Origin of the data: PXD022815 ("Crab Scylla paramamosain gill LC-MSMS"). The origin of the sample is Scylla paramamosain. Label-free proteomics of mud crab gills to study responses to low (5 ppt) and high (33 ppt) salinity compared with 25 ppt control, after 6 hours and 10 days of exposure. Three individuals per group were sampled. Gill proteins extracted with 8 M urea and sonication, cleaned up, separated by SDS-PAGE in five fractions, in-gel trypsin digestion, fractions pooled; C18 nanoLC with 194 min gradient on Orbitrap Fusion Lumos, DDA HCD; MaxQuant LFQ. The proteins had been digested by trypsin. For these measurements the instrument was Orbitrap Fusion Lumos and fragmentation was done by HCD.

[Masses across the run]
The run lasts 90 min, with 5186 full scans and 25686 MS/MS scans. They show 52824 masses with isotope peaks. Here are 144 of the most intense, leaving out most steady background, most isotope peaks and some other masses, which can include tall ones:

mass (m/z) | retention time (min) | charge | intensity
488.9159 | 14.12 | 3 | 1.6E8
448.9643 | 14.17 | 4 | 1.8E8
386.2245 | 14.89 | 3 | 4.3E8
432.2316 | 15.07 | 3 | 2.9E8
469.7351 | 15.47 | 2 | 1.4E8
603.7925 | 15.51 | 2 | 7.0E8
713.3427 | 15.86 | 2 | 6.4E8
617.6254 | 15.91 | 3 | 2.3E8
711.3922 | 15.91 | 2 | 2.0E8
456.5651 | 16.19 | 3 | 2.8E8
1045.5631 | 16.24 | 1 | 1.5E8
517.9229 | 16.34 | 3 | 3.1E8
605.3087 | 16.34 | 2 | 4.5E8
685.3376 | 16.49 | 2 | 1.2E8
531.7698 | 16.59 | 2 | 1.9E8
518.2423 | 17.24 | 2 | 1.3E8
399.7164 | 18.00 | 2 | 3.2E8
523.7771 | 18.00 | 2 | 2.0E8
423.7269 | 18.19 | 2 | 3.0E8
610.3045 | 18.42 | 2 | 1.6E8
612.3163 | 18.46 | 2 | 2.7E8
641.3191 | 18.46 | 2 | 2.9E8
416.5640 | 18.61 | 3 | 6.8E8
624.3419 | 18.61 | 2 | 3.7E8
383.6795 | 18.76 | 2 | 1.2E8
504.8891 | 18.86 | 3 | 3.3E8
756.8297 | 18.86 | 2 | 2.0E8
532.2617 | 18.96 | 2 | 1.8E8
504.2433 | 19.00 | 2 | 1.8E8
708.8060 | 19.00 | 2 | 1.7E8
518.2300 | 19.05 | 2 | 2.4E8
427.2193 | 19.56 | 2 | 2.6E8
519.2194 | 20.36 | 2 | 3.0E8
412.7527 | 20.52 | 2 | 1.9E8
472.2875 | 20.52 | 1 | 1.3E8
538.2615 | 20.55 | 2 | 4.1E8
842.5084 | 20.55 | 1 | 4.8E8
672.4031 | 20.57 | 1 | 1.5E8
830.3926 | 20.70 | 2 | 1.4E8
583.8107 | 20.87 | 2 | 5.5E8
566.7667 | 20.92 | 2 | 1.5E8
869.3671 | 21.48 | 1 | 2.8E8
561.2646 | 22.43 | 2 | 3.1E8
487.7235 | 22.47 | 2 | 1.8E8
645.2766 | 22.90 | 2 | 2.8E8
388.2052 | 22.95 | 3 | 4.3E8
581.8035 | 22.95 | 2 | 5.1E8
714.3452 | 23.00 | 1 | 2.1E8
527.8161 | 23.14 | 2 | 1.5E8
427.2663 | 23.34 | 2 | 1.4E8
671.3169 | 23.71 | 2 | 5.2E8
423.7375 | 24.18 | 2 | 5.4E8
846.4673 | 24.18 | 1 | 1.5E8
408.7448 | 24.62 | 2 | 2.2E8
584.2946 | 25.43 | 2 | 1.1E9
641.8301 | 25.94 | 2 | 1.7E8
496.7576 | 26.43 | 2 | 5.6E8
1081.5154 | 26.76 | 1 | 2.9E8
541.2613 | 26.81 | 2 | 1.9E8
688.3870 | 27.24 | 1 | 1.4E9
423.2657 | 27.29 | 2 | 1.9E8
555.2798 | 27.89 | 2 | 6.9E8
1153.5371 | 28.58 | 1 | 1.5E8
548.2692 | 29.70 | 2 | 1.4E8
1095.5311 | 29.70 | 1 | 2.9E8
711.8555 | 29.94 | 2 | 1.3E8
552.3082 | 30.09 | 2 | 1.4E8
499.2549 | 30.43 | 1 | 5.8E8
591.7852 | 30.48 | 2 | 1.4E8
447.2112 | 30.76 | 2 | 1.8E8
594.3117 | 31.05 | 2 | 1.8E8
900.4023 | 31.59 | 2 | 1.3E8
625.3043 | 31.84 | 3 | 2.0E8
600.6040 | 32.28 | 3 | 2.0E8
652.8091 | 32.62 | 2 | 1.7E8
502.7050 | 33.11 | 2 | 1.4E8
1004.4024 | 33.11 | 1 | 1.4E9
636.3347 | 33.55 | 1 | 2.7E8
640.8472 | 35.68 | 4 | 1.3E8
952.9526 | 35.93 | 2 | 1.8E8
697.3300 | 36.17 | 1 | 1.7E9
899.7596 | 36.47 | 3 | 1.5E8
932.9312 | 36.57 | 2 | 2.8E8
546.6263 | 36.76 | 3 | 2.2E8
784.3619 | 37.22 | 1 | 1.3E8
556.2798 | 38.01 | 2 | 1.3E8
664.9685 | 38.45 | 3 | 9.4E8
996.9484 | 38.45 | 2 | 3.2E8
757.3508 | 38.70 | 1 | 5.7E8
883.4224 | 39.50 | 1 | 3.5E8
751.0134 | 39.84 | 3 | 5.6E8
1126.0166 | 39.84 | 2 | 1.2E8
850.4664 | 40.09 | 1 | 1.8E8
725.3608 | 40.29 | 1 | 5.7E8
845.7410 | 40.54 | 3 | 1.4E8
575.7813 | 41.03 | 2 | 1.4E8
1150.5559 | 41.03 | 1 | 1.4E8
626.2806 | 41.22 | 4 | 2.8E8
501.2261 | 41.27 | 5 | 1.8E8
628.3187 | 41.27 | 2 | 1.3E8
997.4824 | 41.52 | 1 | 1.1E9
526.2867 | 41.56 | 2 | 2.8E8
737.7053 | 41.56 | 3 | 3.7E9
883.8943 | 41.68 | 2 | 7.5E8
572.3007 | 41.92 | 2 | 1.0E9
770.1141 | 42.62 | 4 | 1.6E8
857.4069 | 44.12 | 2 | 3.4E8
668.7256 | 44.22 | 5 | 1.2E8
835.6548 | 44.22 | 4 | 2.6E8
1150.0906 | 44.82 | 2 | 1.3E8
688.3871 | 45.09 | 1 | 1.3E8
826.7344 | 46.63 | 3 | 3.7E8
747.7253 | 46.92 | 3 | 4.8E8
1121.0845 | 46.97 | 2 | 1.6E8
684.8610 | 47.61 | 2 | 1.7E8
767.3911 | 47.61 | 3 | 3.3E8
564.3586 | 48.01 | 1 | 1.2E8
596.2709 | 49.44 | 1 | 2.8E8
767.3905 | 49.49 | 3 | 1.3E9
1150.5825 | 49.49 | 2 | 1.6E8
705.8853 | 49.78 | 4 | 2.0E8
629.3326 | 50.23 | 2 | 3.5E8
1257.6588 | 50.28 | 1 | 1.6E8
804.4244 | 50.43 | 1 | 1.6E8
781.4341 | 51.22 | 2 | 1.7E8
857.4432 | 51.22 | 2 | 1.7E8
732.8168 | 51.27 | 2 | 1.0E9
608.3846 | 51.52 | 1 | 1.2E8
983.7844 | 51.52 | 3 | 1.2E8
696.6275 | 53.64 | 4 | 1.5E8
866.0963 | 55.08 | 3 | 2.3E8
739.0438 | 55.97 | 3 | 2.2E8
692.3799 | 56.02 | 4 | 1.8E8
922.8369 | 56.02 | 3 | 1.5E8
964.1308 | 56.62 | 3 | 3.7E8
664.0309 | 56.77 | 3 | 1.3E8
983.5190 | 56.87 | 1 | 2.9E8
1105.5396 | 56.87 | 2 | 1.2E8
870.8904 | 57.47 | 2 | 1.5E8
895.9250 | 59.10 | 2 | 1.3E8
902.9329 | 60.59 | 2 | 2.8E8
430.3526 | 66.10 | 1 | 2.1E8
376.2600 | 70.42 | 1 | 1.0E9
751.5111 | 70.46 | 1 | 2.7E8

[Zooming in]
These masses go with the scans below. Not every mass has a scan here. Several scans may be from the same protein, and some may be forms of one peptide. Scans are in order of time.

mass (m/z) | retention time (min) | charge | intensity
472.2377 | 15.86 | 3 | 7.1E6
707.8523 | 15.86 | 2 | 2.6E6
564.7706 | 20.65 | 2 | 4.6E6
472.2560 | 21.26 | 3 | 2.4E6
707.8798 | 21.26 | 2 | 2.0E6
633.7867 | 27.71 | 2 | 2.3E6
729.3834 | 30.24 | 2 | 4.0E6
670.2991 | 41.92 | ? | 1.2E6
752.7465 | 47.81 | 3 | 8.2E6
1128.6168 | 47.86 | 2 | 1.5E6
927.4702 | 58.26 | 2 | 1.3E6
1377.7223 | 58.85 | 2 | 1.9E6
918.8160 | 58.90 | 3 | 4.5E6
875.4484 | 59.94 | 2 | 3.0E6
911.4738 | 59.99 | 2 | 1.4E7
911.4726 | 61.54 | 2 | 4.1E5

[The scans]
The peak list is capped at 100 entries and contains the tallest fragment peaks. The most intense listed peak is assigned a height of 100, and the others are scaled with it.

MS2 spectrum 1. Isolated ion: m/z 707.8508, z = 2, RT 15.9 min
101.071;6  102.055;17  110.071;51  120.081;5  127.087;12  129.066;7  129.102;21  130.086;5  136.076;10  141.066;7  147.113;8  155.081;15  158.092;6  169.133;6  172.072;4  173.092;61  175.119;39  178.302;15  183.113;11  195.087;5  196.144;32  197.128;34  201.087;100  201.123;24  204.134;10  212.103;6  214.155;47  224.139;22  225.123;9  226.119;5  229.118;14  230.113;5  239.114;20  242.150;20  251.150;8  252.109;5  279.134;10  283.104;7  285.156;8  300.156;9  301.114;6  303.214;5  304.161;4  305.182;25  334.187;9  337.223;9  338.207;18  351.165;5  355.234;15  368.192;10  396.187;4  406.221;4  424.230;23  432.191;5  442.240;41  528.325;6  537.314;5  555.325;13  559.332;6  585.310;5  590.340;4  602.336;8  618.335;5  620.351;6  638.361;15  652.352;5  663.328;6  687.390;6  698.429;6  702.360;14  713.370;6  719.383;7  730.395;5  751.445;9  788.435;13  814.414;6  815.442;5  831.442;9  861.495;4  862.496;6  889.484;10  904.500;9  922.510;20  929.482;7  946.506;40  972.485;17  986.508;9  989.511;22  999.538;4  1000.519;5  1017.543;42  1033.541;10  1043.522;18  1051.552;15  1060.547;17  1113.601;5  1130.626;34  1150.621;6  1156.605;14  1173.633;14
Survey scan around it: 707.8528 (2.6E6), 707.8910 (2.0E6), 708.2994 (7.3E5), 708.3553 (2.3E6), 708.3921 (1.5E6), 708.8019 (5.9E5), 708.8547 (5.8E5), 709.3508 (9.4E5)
Ion assignments:
147.113,y1
204.134,y2
305.182,y3
442.240,y4
555.325,y5
702.360,y6
815.442,y7
929.482,y8
986.508,y9
201.087,b2
300.156,b3
129.102,y1-H2O
130.086,y1-NH3
424.230,y4-H2O
537.314,y5-H2O
638.361,y6-CH4SO
751.445,y7-CH4SO
922.510,y9-CH4SO
1051.552,y10-CH4SO
1150.621,y11-CH4SO
663.328,y12-H2O 2+
173.092,a2
283.104,internal EGN-H2O
285.156,internal GNI
301.114,internal EGN
432.191,internal GNIM[Oxidation]
102.055,imm E
110.071,imm H
Possible peptides:
1) AEVEGNIM[Oxidation]IHTGK (prob. 0.99)
Protein: Clotting protein (A0A3G1VUM8)

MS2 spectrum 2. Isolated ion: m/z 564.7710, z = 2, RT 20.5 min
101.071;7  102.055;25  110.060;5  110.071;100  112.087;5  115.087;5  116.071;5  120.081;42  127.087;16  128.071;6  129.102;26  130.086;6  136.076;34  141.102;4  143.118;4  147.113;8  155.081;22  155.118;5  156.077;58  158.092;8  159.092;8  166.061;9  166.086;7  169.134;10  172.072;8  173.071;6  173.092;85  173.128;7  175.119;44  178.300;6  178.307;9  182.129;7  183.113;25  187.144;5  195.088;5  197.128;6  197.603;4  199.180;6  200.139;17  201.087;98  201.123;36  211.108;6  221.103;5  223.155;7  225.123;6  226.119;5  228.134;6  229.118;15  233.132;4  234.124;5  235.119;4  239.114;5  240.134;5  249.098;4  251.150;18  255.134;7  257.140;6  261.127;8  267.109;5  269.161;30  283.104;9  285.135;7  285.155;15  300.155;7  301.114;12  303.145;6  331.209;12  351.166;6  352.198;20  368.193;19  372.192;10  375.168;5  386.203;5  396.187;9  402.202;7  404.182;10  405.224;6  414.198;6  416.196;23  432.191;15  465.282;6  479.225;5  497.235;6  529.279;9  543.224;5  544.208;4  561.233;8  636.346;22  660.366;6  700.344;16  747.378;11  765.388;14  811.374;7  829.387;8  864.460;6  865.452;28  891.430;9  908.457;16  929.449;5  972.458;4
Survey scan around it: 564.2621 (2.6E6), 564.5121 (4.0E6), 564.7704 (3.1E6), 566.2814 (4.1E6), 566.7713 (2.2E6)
Compared with scan 1, this peptide measures about 286.16 Da lighter. The peaks in common include that scan's b2 and b3. Shifted by that mass: that scan's y4 to 156.077 (y1 here), y5 to 269.161 (y2 here), y6 to 416.196 (y3 here), y7 to 529.279 (y4 here), y9 to 700.344 (y6 here).
Ion assignments:
156.077,y1
269.161,y2
416.196,y3
529.279,y4
700.344,y6
829.387,y7
201.087,b2
300.155,b3
251.150,y2-H2O
352.198,y3-CH4SO
465.282,y4-CH4SO
636.346,y6-CH4SO
765.388,y7-CH4SO
811.374,y7-H2O
864.460,y8-CH4SO
173.092,a2
283.104,internal EGN-H2O
285.155,internal GNI
301.114,internal EGN
375.168,internal NIM[Oxidation]
414.198,internal EGNI
432.191,internal GNIM[Oxidation]
102.055,imm E
110.071,imm H
Possible peptides:
1) AEVEGNIM[Oxidation]IH (prob. 0.99)
Protein: Clotting protein (A0A3G1VUM8)

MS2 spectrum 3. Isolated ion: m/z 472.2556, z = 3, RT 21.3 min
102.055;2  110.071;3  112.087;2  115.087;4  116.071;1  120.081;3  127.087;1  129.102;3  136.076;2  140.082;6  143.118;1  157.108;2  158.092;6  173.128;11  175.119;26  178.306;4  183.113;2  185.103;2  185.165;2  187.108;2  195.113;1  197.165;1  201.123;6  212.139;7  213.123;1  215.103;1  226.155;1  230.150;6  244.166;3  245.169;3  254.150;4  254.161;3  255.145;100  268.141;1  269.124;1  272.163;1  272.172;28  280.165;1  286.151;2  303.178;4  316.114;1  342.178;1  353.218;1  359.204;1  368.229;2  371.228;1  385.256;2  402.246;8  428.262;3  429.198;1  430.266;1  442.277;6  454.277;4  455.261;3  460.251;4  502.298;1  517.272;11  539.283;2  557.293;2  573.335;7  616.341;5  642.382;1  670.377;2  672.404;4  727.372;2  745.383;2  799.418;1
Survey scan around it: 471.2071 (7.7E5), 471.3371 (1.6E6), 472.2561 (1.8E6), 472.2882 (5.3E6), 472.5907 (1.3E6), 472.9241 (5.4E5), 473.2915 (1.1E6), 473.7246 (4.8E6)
Ion assignments:
175.119,y1
303.178,y2
402.246,y3
517.272,y4
616.341,y5
745.383,y6
371.228,b3
557.293,b5
670.377,b6
799.418,b7
157.108,y1-H2O
158.092,y1-NH3
286.151,y2-NH3
727.372,y6-H2O
353.218,b3-H2O
539.283,b5-H2O
642.382,a6
316.114,internal EEG
429.198,internal LEEG
102.055,imm E
112.087,imm R-NH3
Possible peptides:
1) KLEEGIEVDVQR (prob. 0.99)
Protein: Clotting protein (A0A3G1VUM8)

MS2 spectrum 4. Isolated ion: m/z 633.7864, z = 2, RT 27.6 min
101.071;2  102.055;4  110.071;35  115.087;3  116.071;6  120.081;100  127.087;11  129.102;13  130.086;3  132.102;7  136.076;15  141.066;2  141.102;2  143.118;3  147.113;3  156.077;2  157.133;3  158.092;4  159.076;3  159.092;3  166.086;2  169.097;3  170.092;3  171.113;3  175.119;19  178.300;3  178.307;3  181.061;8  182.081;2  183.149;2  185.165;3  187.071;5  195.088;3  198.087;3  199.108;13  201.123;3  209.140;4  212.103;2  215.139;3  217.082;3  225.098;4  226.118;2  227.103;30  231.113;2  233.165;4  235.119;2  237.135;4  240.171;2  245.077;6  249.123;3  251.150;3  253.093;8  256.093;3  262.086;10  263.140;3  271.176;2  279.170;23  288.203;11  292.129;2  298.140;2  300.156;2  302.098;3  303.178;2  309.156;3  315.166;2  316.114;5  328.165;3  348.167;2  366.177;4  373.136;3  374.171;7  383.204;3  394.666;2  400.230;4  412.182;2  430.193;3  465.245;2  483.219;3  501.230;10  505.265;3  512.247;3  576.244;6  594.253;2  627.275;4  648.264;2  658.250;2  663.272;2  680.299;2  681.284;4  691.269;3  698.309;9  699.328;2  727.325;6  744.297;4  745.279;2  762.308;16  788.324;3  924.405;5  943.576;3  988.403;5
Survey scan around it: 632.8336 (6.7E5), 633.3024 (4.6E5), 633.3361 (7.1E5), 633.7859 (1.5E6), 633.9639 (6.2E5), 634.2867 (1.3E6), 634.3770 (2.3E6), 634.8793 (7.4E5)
Ion assignments:
132.102,y1
279.170,y2
505.265,y4
262.086,b2
576.244,b5
691.269,b6
762.308,b7
988.403,b9
198.087,b2-CH4SO
383.204,b4-CH4SO
512.247,b5-CH4SO
627.275,b6-CH4SO
698.309,b7-CH4SO
744.297,b7-H2O
745.279,b7-NH3
924.405,b9-CH4SO
663.272,a6
298.140,internal APE
302.098,internal GED
315.166,internal KGE
316.114,internal EDA
373.136,internal GEDA
374.171,internal PEF
430.193,internal KGED
102.055,imm E
120.081,imm F
Possible peptides:
1) NM[Oxidation]KGEDAPEFL (prob. 0.99)
Protein: Clotting protein (A0A3G1VUM8)

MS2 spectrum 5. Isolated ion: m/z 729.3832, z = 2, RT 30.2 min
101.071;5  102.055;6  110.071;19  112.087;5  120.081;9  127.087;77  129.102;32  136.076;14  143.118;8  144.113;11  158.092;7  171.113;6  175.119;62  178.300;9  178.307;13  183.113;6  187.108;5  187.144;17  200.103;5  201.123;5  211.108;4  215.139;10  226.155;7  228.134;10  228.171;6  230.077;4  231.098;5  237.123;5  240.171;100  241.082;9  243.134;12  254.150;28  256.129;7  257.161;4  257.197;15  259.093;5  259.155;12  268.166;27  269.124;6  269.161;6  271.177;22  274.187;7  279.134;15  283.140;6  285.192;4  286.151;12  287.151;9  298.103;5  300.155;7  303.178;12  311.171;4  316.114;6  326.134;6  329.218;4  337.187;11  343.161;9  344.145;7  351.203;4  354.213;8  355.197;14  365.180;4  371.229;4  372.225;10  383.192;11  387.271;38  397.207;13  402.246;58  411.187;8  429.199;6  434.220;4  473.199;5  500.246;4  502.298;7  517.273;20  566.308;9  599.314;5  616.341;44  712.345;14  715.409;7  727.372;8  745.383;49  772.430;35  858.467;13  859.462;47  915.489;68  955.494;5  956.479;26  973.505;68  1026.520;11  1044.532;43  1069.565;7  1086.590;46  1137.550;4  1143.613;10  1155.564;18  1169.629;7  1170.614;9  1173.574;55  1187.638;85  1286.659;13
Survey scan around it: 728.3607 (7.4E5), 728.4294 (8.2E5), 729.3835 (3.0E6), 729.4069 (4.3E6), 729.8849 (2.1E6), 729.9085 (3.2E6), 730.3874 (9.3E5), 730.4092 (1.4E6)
Against scan 3, the neutral mass is about 43.01 Da heavier. Shared peaks include scan 3's y1, y2, y3, y4, y5 and y6.
Ion assignments:
175.119,y1
303.178,y2
402.246,y3
517.273,y4
616.341,y5
745.383,y6
858.467,y7
915.489,y8
1044.532,y9
1173.574,y10
1286.659,y11
285.192,b2
158.092,y1-NH3
286.151,y2-NH3
500.246,y4-NH3
599.314,y5-NH3
727.372,y6-H2O
1026.520,y9-H2O
1155.564,y10-H2O
268.166,b2-NH3
397.207,b3-NH3
144.113,a1
257.197,a2
298.103,internal EEG-H2O
300.155,internal EGI
316.114,internal EEG
326.134,internal EVD-H2O
343.161,internal DVQ
344.145,internal EVD
429.199,internal LEEG
101.071,imm Q
102.055,imm E
112.087,imm R-NH3
Possible peptides:
1) K[Carbamyl]LEEGIEVDVQR (prob. 0.75)
2) [Carbamyl]-KLEEGIEVDVQR (prob. 0.15)
Positional isomers that this scan does not fully resolve.
Protein: Clotting protein (A0A3G1VUM8)

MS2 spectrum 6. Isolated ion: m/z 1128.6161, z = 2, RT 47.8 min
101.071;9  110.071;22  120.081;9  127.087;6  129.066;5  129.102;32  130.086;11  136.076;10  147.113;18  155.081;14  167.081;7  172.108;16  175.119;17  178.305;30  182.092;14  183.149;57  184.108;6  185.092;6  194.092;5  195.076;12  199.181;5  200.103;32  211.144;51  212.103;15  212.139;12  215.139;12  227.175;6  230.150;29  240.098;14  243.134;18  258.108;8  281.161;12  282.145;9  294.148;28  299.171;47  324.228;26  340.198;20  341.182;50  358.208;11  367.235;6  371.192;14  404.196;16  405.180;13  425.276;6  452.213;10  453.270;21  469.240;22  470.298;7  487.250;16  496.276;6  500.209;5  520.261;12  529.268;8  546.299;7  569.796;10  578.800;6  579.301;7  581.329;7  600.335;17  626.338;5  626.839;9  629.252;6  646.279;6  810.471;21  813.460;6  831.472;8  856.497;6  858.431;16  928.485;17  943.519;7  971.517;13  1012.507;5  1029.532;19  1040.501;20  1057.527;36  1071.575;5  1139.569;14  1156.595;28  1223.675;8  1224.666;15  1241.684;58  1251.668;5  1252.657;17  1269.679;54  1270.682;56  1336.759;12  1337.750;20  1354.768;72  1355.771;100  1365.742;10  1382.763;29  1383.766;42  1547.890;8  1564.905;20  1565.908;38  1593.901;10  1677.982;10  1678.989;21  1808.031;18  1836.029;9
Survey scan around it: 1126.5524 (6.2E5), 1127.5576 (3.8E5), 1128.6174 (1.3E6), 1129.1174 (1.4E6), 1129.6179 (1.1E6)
Ion assignments:
147.113,y1
294.148,y2
200.103,b2
299.171,b3
600.335,b6
813.460,b8
928.485,b9
1057.527,b10
529.268,b10 2+
1156.595,b11
578.800,b11 2+
1269.679,b12
1382.763,b13
129.102,y1-H2O
130.086,y1-NH3
230.150,y2-CH4SO
358.208,y3-CH4SO
404.196,y3-H2O
405.180,y3-NH3
487.250,y4-CH4SO
810.471,y7-CH4SO
182.092,b2-H2O
281.161,b3-H2O
282.145,b3-NH3
496.276,b5-NH3
1040.501,b10-NH3
520.261,b10-H2O 2+
1139.569,b11-NH3
569.796,b11-H2O 2+
1251.668,b12-H2O
1252.657,b12-NH3
626.338,b12-H2O 2+
1365.742,b13-NH3
101.071,a1
172.108,a2
1029.532,a10
1241.684,a12
1354.768,a13
324.228,internal LIP
371.192,internal LEQ
453.270,internal PILE
581.329,internal PILEQ
579.301,b11 2+ 13C
1270.682,b12 13C
1355.771,a13 13C
1383.766,b13 13C
Possible peptides:
1) QAVITSGRDEVLIPILEQM[Oxidation]K (prob. 0.99)
Protein: Clotting protein (A0A3G1VUM8)

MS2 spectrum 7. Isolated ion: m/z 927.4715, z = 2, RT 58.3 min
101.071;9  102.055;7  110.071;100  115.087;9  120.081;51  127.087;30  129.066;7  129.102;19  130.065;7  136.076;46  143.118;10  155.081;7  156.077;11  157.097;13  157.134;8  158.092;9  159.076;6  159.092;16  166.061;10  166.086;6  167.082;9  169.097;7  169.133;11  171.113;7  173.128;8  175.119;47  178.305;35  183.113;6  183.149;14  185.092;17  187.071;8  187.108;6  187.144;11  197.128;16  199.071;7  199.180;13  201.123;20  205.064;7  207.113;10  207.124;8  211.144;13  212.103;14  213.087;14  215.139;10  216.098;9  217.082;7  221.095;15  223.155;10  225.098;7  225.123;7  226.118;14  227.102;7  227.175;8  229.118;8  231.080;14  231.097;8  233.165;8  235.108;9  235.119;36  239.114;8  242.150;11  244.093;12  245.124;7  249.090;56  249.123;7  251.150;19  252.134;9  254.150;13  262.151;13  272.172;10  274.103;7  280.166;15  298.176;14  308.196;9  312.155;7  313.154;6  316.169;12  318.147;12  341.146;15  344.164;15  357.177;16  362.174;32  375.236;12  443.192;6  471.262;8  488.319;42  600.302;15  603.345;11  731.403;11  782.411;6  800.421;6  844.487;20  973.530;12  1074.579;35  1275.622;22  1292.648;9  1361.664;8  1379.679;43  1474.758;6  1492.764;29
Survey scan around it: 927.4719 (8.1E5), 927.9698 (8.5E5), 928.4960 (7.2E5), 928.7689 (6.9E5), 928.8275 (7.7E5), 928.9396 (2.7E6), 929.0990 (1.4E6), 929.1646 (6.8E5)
Ion assignments:
175.119,y1
262.151,y2
375.236,y3
488.319,y4
603.345,y5
731.403,y6
844.487,y7
973.530,y8
1074.579,y9
1292.648,y10
1379.679,y11
1492.764,y12
249.090,b2
362.174,b3
158.092,y1-NH3
245.124,y2-NH3
1275.622,y10-NH3
1361.664,y11-H2O
1474.758,y12-H2O
185.092,b2-CH4SO
231.080,b2-H2O
298.176,b3-CH4SO
344.164,b3-H2O
221.095,a2
357.177,internal IQD
101.071,imm Q
102.055,imm E
159.092,imm W
Possible peptides:
1) M[Oxidation]TILSW[Dioxidation]TEIQDIISR (prob. 0.90)
Protein: Clotting protein (A0A3G1VUM8)

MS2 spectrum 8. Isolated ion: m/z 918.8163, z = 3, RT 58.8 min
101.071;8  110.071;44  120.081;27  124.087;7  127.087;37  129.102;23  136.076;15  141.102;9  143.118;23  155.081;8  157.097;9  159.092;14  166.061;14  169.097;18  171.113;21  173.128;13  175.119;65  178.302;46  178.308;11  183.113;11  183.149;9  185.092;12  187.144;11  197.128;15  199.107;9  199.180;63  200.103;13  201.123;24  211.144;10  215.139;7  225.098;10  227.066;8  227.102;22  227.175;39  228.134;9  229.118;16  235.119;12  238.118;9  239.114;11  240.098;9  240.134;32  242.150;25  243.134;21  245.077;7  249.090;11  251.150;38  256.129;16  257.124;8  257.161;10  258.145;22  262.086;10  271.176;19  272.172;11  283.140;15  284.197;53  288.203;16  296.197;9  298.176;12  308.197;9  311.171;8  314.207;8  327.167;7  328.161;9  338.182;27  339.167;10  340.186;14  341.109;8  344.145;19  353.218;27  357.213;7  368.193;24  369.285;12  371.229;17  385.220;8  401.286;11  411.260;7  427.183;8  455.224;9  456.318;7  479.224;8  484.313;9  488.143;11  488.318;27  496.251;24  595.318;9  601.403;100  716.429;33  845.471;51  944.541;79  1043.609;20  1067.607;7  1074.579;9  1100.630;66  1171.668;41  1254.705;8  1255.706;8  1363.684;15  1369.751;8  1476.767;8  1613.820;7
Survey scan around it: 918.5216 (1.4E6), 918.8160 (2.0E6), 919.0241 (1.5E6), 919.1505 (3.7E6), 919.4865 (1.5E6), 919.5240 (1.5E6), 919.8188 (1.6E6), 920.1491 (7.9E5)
Ion assignments:
175.119,y1
288.203,y2
401.286,y3
488.318,y4
601.403,y5
716.429,y6
845.471,y7
227.175,b2
284.197,b3
484.313,b5
271.176,y2-NH3
199.180,a2
456.318,a5
228.134,internal AGV
238.118,internal SPA-H2O
240.134,internal PAA
256.129,internal SPA
258.145,internal GLS
296.197,internal LSI-H2O
298.176,internal LSP
314.207,internal LSI
327.167,internal SPAA
328.161,internal AQQ
344.145,internal VED
368.193,internal PAAQ
371.229,internal LGLS
496.251,internal PAAQQ
595.318,internal PAAQQV
101.071,imm Q
Possible peptides:
1) LLGLSPAAQQVEDN[Deamidated]MAGVLEDLSIIR at M+1 (prob. 0.50)
2) LLGLSPAAQ[Deamidated]QVEDNMAGVLEDLSIIR at M+1 (prob. 0.20)
3) LLGLSPAAQQ[Deamidated]VEDNMAGVLEDLSIIR at M+1 (prob. 0.15)
Protein: Clotting protein (A0A3G1VUM8)

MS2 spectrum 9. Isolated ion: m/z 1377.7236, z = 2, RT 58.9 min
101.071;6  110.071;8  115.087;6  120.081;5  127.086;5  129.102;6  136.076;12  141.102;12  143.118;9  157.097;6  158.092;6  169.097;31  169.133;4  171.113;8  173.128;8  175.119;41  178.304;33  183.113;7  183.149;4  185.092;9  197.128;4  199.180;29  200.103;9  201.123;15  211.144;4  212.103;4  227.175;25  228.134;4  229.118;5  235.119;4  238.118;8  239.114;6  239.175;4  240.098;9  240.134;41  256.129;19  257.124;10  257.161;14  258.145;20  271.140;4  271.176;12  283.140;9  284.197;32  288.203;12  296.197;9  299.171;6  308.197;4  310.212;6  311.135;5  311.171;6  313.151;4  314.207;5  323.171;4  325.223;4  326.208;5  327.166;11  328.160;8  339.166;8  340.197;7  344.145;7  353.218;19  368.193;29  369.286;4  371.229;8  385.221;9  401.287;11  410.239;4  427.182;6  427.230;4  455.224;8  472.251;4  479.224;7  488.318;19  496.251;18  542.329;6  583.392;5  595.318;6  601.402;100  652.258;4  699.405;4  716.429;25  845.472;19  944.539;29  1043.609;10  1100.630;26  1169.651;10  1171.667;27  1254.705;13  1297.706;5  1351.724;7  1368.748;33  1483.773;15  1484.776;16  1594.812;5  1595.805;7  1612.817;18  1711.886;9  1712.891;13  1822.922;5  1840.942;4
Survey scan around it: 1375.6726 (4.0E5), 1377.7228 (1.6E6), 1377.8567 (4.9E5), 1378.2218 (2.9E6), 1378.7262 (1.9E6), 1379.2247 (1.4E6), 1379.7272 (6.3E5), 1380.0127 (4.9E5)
Ion assignments:
175.119,y1
288.203,y2
401.287,y3
488.318,y4
601.402,y5
716.429,y6
845.472,y7
227.175,b2
284.197,b3
158.092,y1-NH3
271.176,y2-NH3
583.392,y5-H2O
699.405,y6-NH3
199.180,a2
228.134,internal AGV
238.118,internal SPA-H2O
240.134,internal PAA
256.129,internal SPA
258.145,internal GLS
271.140,internal AAQ
296.197,internal LSI-H2O
314.207,internal LSI
327.166,internal SPAA
328.160,internal AQQ
344.145,internal VED
368.193,internal PAAQ
371.229,internal LGLS
427.230,internal AQQV
496.251,internal PAAQQ
595.318,internal PAAQQV
101.071,imm Q
Possible peptides:
1) LLGLSPAAQQVEDN[Deamidated]MAGVLEDLSIIR at M+1 (prob. 0.45)
2) LLGLSPAAQ[Deamidated]QVEDNMAGVLEDLSIIR at M+1 (prob. 0.25)
3) LLGLSPAAQQ[Deamidated]VEDNMAGVLEDLSIIR at M+1 (prob. 0.20)
Protein: Clotting protein (A0A3G1VUM8)

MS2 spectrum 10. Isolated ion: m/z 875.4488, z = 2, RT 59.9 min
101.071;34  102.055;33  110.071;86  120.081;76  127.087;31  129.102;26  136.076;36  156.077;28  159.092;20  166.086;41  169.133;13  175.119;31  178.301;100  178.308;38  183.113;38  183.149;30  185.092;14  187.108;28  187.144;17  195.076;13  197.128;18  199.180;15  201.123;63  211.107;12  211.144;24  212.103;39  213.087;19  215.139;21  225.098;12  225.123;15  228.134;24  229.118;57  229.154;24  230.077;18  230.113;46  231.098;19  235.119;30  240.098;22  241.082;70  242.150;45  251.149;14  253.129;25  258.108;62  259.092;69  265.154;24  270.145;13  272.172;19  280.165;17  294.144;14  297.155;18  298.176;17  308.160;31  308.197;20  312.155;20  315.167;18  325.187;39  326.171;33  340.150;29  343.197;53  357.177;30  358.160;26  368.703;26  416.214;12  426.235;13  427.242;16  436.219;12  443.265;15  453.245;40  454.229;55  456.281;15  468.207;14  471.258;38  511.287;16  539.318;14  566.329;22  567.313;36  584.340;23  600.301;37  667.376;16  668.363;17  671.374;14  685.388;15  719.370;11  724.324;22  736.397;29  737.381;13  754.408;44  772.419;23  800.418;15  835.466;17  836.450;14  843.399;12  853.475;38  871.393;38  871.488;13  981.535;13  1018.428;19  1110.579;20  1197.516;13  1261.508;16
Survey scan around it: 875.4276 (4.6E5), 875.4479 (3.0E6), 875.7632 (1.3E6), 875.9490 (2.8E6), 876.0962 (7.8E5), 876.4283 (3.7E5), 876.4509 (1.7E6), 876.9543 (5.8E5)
Ion assignments:
166.086,y1
265.154,y2
230.113,b2
343.197,b3
471.258,b4
584.340,b5
685.388,b6
772.419,b7
871.488,b8
212.103,b2-H2O
213.087,b2-NH3
325.187,b3-H2O
326.171,b3-NH3
453.245,b4-H2O
454.229,b4-NH3
566.329,b5-H2O
567.313,b5-NH3
667.376,b6-H2O
668.363,b6-NH3
754.408,b7-H2O
853.475,b8-H2O
981.535,b9-H2O
1110.579,b10-H2O
101.071,a1
297.155,internal SVQ-H2O
315.167,internal SVQ
340.150,internal EVE-H2O
357.177,internal VQE
358.160,internal EVE
416.214,internal TSVQ
456.281,internal TLQL
102.055,imm E
120.081,imm F
Possible peptides:
1) QTLQLTSVQEVEEVF (prob. 0.99)
Protein: Clotting protein (A0A3G1VUM8)

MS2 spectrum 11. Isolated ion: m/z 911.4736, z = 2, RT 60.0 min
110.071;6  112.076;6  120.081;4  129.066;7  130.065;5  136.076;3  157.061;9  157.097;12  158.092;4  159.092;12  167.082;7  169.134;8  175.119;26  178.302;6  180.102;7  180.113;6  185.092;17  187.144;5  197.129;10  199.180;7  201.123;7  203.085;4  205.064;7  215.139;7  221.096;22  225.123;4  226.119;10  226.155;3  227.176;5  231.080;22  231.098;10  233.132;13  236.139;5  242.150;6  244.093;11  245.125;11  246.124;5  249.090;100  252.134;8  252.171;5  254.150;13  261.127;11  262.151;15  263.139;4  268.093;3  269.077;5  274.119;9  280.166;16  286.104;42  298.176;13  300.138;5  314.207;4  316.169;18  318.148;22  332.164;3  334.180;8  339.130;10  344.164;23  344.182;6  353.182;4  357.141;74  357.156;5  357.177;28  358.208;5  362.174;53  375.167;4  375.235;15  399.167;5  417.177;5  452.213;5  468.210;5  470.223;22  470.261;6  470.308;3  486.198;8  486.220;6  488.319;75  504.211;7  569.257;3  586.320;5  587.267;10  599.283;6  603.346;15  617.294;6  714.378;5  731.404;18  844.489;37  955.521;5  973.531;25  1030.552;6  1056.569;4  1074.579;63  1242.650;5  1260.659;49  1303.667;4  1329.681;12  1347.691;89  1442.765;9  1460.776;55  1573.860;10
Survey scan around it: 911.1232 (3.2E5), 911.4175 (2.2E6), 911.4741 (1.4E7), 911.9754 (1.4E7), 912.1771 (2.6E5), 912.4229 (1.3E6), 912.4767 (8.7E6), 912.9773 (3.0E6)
Relative to scan 7, this peptide measures about 32.00 Da lighter. Shared peaks include scan 7's y2, y3, y4, y5, y6, y7, y8 and y9. Moved by the same mass: scan 7's y10 to 1260.659, y11 to 1347.691, y12 to 1460.776.
Ion assignments:
175.119,y1
262.151,y2
375.235,y3
488.319,y4
603.346,y5
731.404,y6
844.489,y7
973.531,y8
1074.579,y9
1260.659,y10
1347.691,y11
1460.776,y12
1573.860,y13
249.090,b2
362.174,b3
158.092,y1-NH3
245.125,y2-NH3
358.208,y3-NH3
470.308,y4-H2O
586.320,y5-NH3
714.378,y6-NH3
955.521,y8-H2O
1056.569,y9-H2O
1242.650,y10-H2O
1329.681,y11-H2O
1442.765,y12-H2O
185.092,b2-CH4SO
231.080,b2-H2O
298.176,b3-CH4SO
344.164,b3-H2O
221.096,a2
334.180,a3
187.144,internal TI-CO
197.129,internal TI-H2O
199.180,internal IL-CO
201.123,internal LS
215.139,internal TI
227.176,internal IL
231.098,internal TE
242.150,internal IQ
244.093,internal QD
246.124,internal SW-CO
274.119,internal SW
314.207,internal ILS
344.182,internal TEI
357.156,internal SWT-H2O
357.177,internal IQD
375.167,internal SWT
399.167,internal WTE-H2O
417.177,internal WTE
470.261,internal IQDI
486.220,internal EIQD
504.211,internal SWTE
159.092,imm W
Possible peptides:
1) M[Oxidation]TILSWTEIQDIISR (prob. 0.99)
Protein: Clotting protein (A0A3G1VUM8)

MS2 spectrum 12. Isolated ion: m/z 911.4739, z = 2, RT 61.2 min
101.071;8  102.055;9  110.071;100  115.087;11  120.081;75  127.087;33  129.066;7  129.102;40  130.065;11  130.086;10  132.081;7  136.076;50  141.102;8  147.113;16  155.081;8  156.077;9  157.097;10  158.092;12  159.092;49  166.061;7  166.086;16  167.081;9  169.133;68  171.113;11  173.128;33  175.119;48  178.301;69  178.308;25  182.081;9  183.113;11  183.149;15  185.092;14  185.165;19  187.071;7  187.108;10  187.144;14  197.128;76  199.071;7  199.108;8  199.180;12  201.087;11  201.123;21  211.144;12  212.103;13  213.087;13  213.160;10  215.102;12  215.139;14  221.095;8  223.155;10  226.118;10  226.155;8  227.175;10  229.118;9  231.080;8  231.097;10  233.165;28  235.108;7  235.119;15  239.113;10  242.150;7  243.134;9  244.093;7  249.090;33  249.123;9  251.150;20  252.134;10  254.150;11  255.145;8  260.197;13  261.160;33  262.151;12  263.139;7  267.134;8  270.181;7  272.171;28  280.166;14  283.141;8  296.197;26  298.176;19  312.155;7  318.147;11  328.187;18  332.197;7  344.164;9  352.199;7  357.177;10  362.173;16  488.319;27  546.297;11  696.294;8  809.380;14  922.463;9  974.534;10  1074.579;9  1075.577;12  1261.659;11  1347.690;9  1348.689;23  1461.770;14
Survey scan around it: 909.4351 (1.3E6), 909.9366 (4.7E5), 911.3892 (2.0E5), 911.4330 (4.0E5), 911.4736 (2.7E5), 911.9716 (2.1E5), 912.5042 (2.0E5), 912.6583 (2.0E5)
The same precursor as scan 11. Shared peaks include scan 11's b2, b3, y1, y2, y4, y9 and y11.
Ion assignments:
175.119,y1
262.151,y2
488.319,y4
1074.579,y9
1347.690,y11
249.090,b2
362.173,b3
158.092,y1-NH3
185.092,b2-CH4SO
231.080,b2-H2O
298.176,b3-CH4SO
344.164,b3-H2O
221.095,a2
101.071,imm Q
102.055,imm E
159.092,imm W
1075.577,y9 13C
Possible peptides:
1) M[Oxidation]TILSWTEIQDIISR (prob. 0.90)
Protein: Clotting protein (A0A3G1VUM8)

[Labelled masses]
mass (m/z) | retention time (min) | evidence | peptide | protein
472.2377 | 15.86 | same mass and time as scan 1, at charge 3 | AEVEGNIM[Oxidation]IHTGK | Clotting protein (A0A3G1VUM8)
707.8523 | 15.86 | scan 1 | AEVEGNIM[Oxidation]IHTGK | Clotting protein (A0A3G1VUM8)
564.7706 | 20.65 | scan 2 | AEVEGNIM[Oxidation]IH | Clotting protein (A0A3G1VUM8)
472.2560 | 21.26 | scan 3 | KLEEGIEVDVQR | Clotting protein (A0A3G1VUM8)
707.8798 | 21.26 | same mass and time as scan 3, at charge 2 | KLEEGIEVDVQR | Clotting protein (A0A3G1VUM8)
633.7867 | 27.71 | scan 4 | NM[Oxidation]KGEDAPEFL | Clotting protein (A0A3G1VUM8)
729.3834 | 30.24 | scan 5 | K[Carbamyl]LEEGIEVDVQR (site uncertain) | Clotting protein (A0A3G1VUM8)
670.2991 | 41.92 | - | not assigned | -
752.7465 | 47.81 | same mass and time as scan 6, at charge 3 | QAVITSGRDEVLIPILEQM[Oxidation]K | Clotting protein (A0A3G1VUM8)
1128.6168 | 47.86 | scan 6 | QAVITSGRDEVLIPILEQM[Oxidation]K | Clotting protein (A0A3G1VUM8)
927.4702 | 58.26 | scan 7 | M[Oxidation]TILSW[Dioxidation]TEIQDIISR | Clotting protein (A0A3G1VUM8)
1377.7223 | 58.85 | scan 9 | LLGLSPAAQQVEDN[Deamidated]MAGVLEDLSIIR at M+1 (uncertain) | Clotting protein (A0A3G1VUM8)
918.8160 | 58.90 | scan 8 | LLGLSPAAQQVEDN[Deamidated]MAGVLEDLSIIR at M+1 (uncertain) | Clotting protein (A0A3G1VUM8)
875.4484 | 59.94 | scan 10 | QTLQLTSVQEVEEVF | Clotting protein (A0A3G1VUM8)
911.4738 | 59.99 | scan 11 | M[Oxidation]TILSWTEIQDIISR | Clotting protein (A0A3G1VUM8)
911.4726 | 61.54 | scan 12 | M[Oxidation]TILSWTEIQDIISR | Clotting protein (A0A3G1VUM8)

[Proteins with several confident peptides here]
- Scans 1, 2, 3, 4, 5, 6, 7, 8, 9, 10, 11 and 12: 8 peptides of Clotting protein (A0A3G1VUM8). These scans cover residues 184-195, 291-303, 315-329, 356-381, 383-393, 403-417 and 430-449 of its 1537 residues.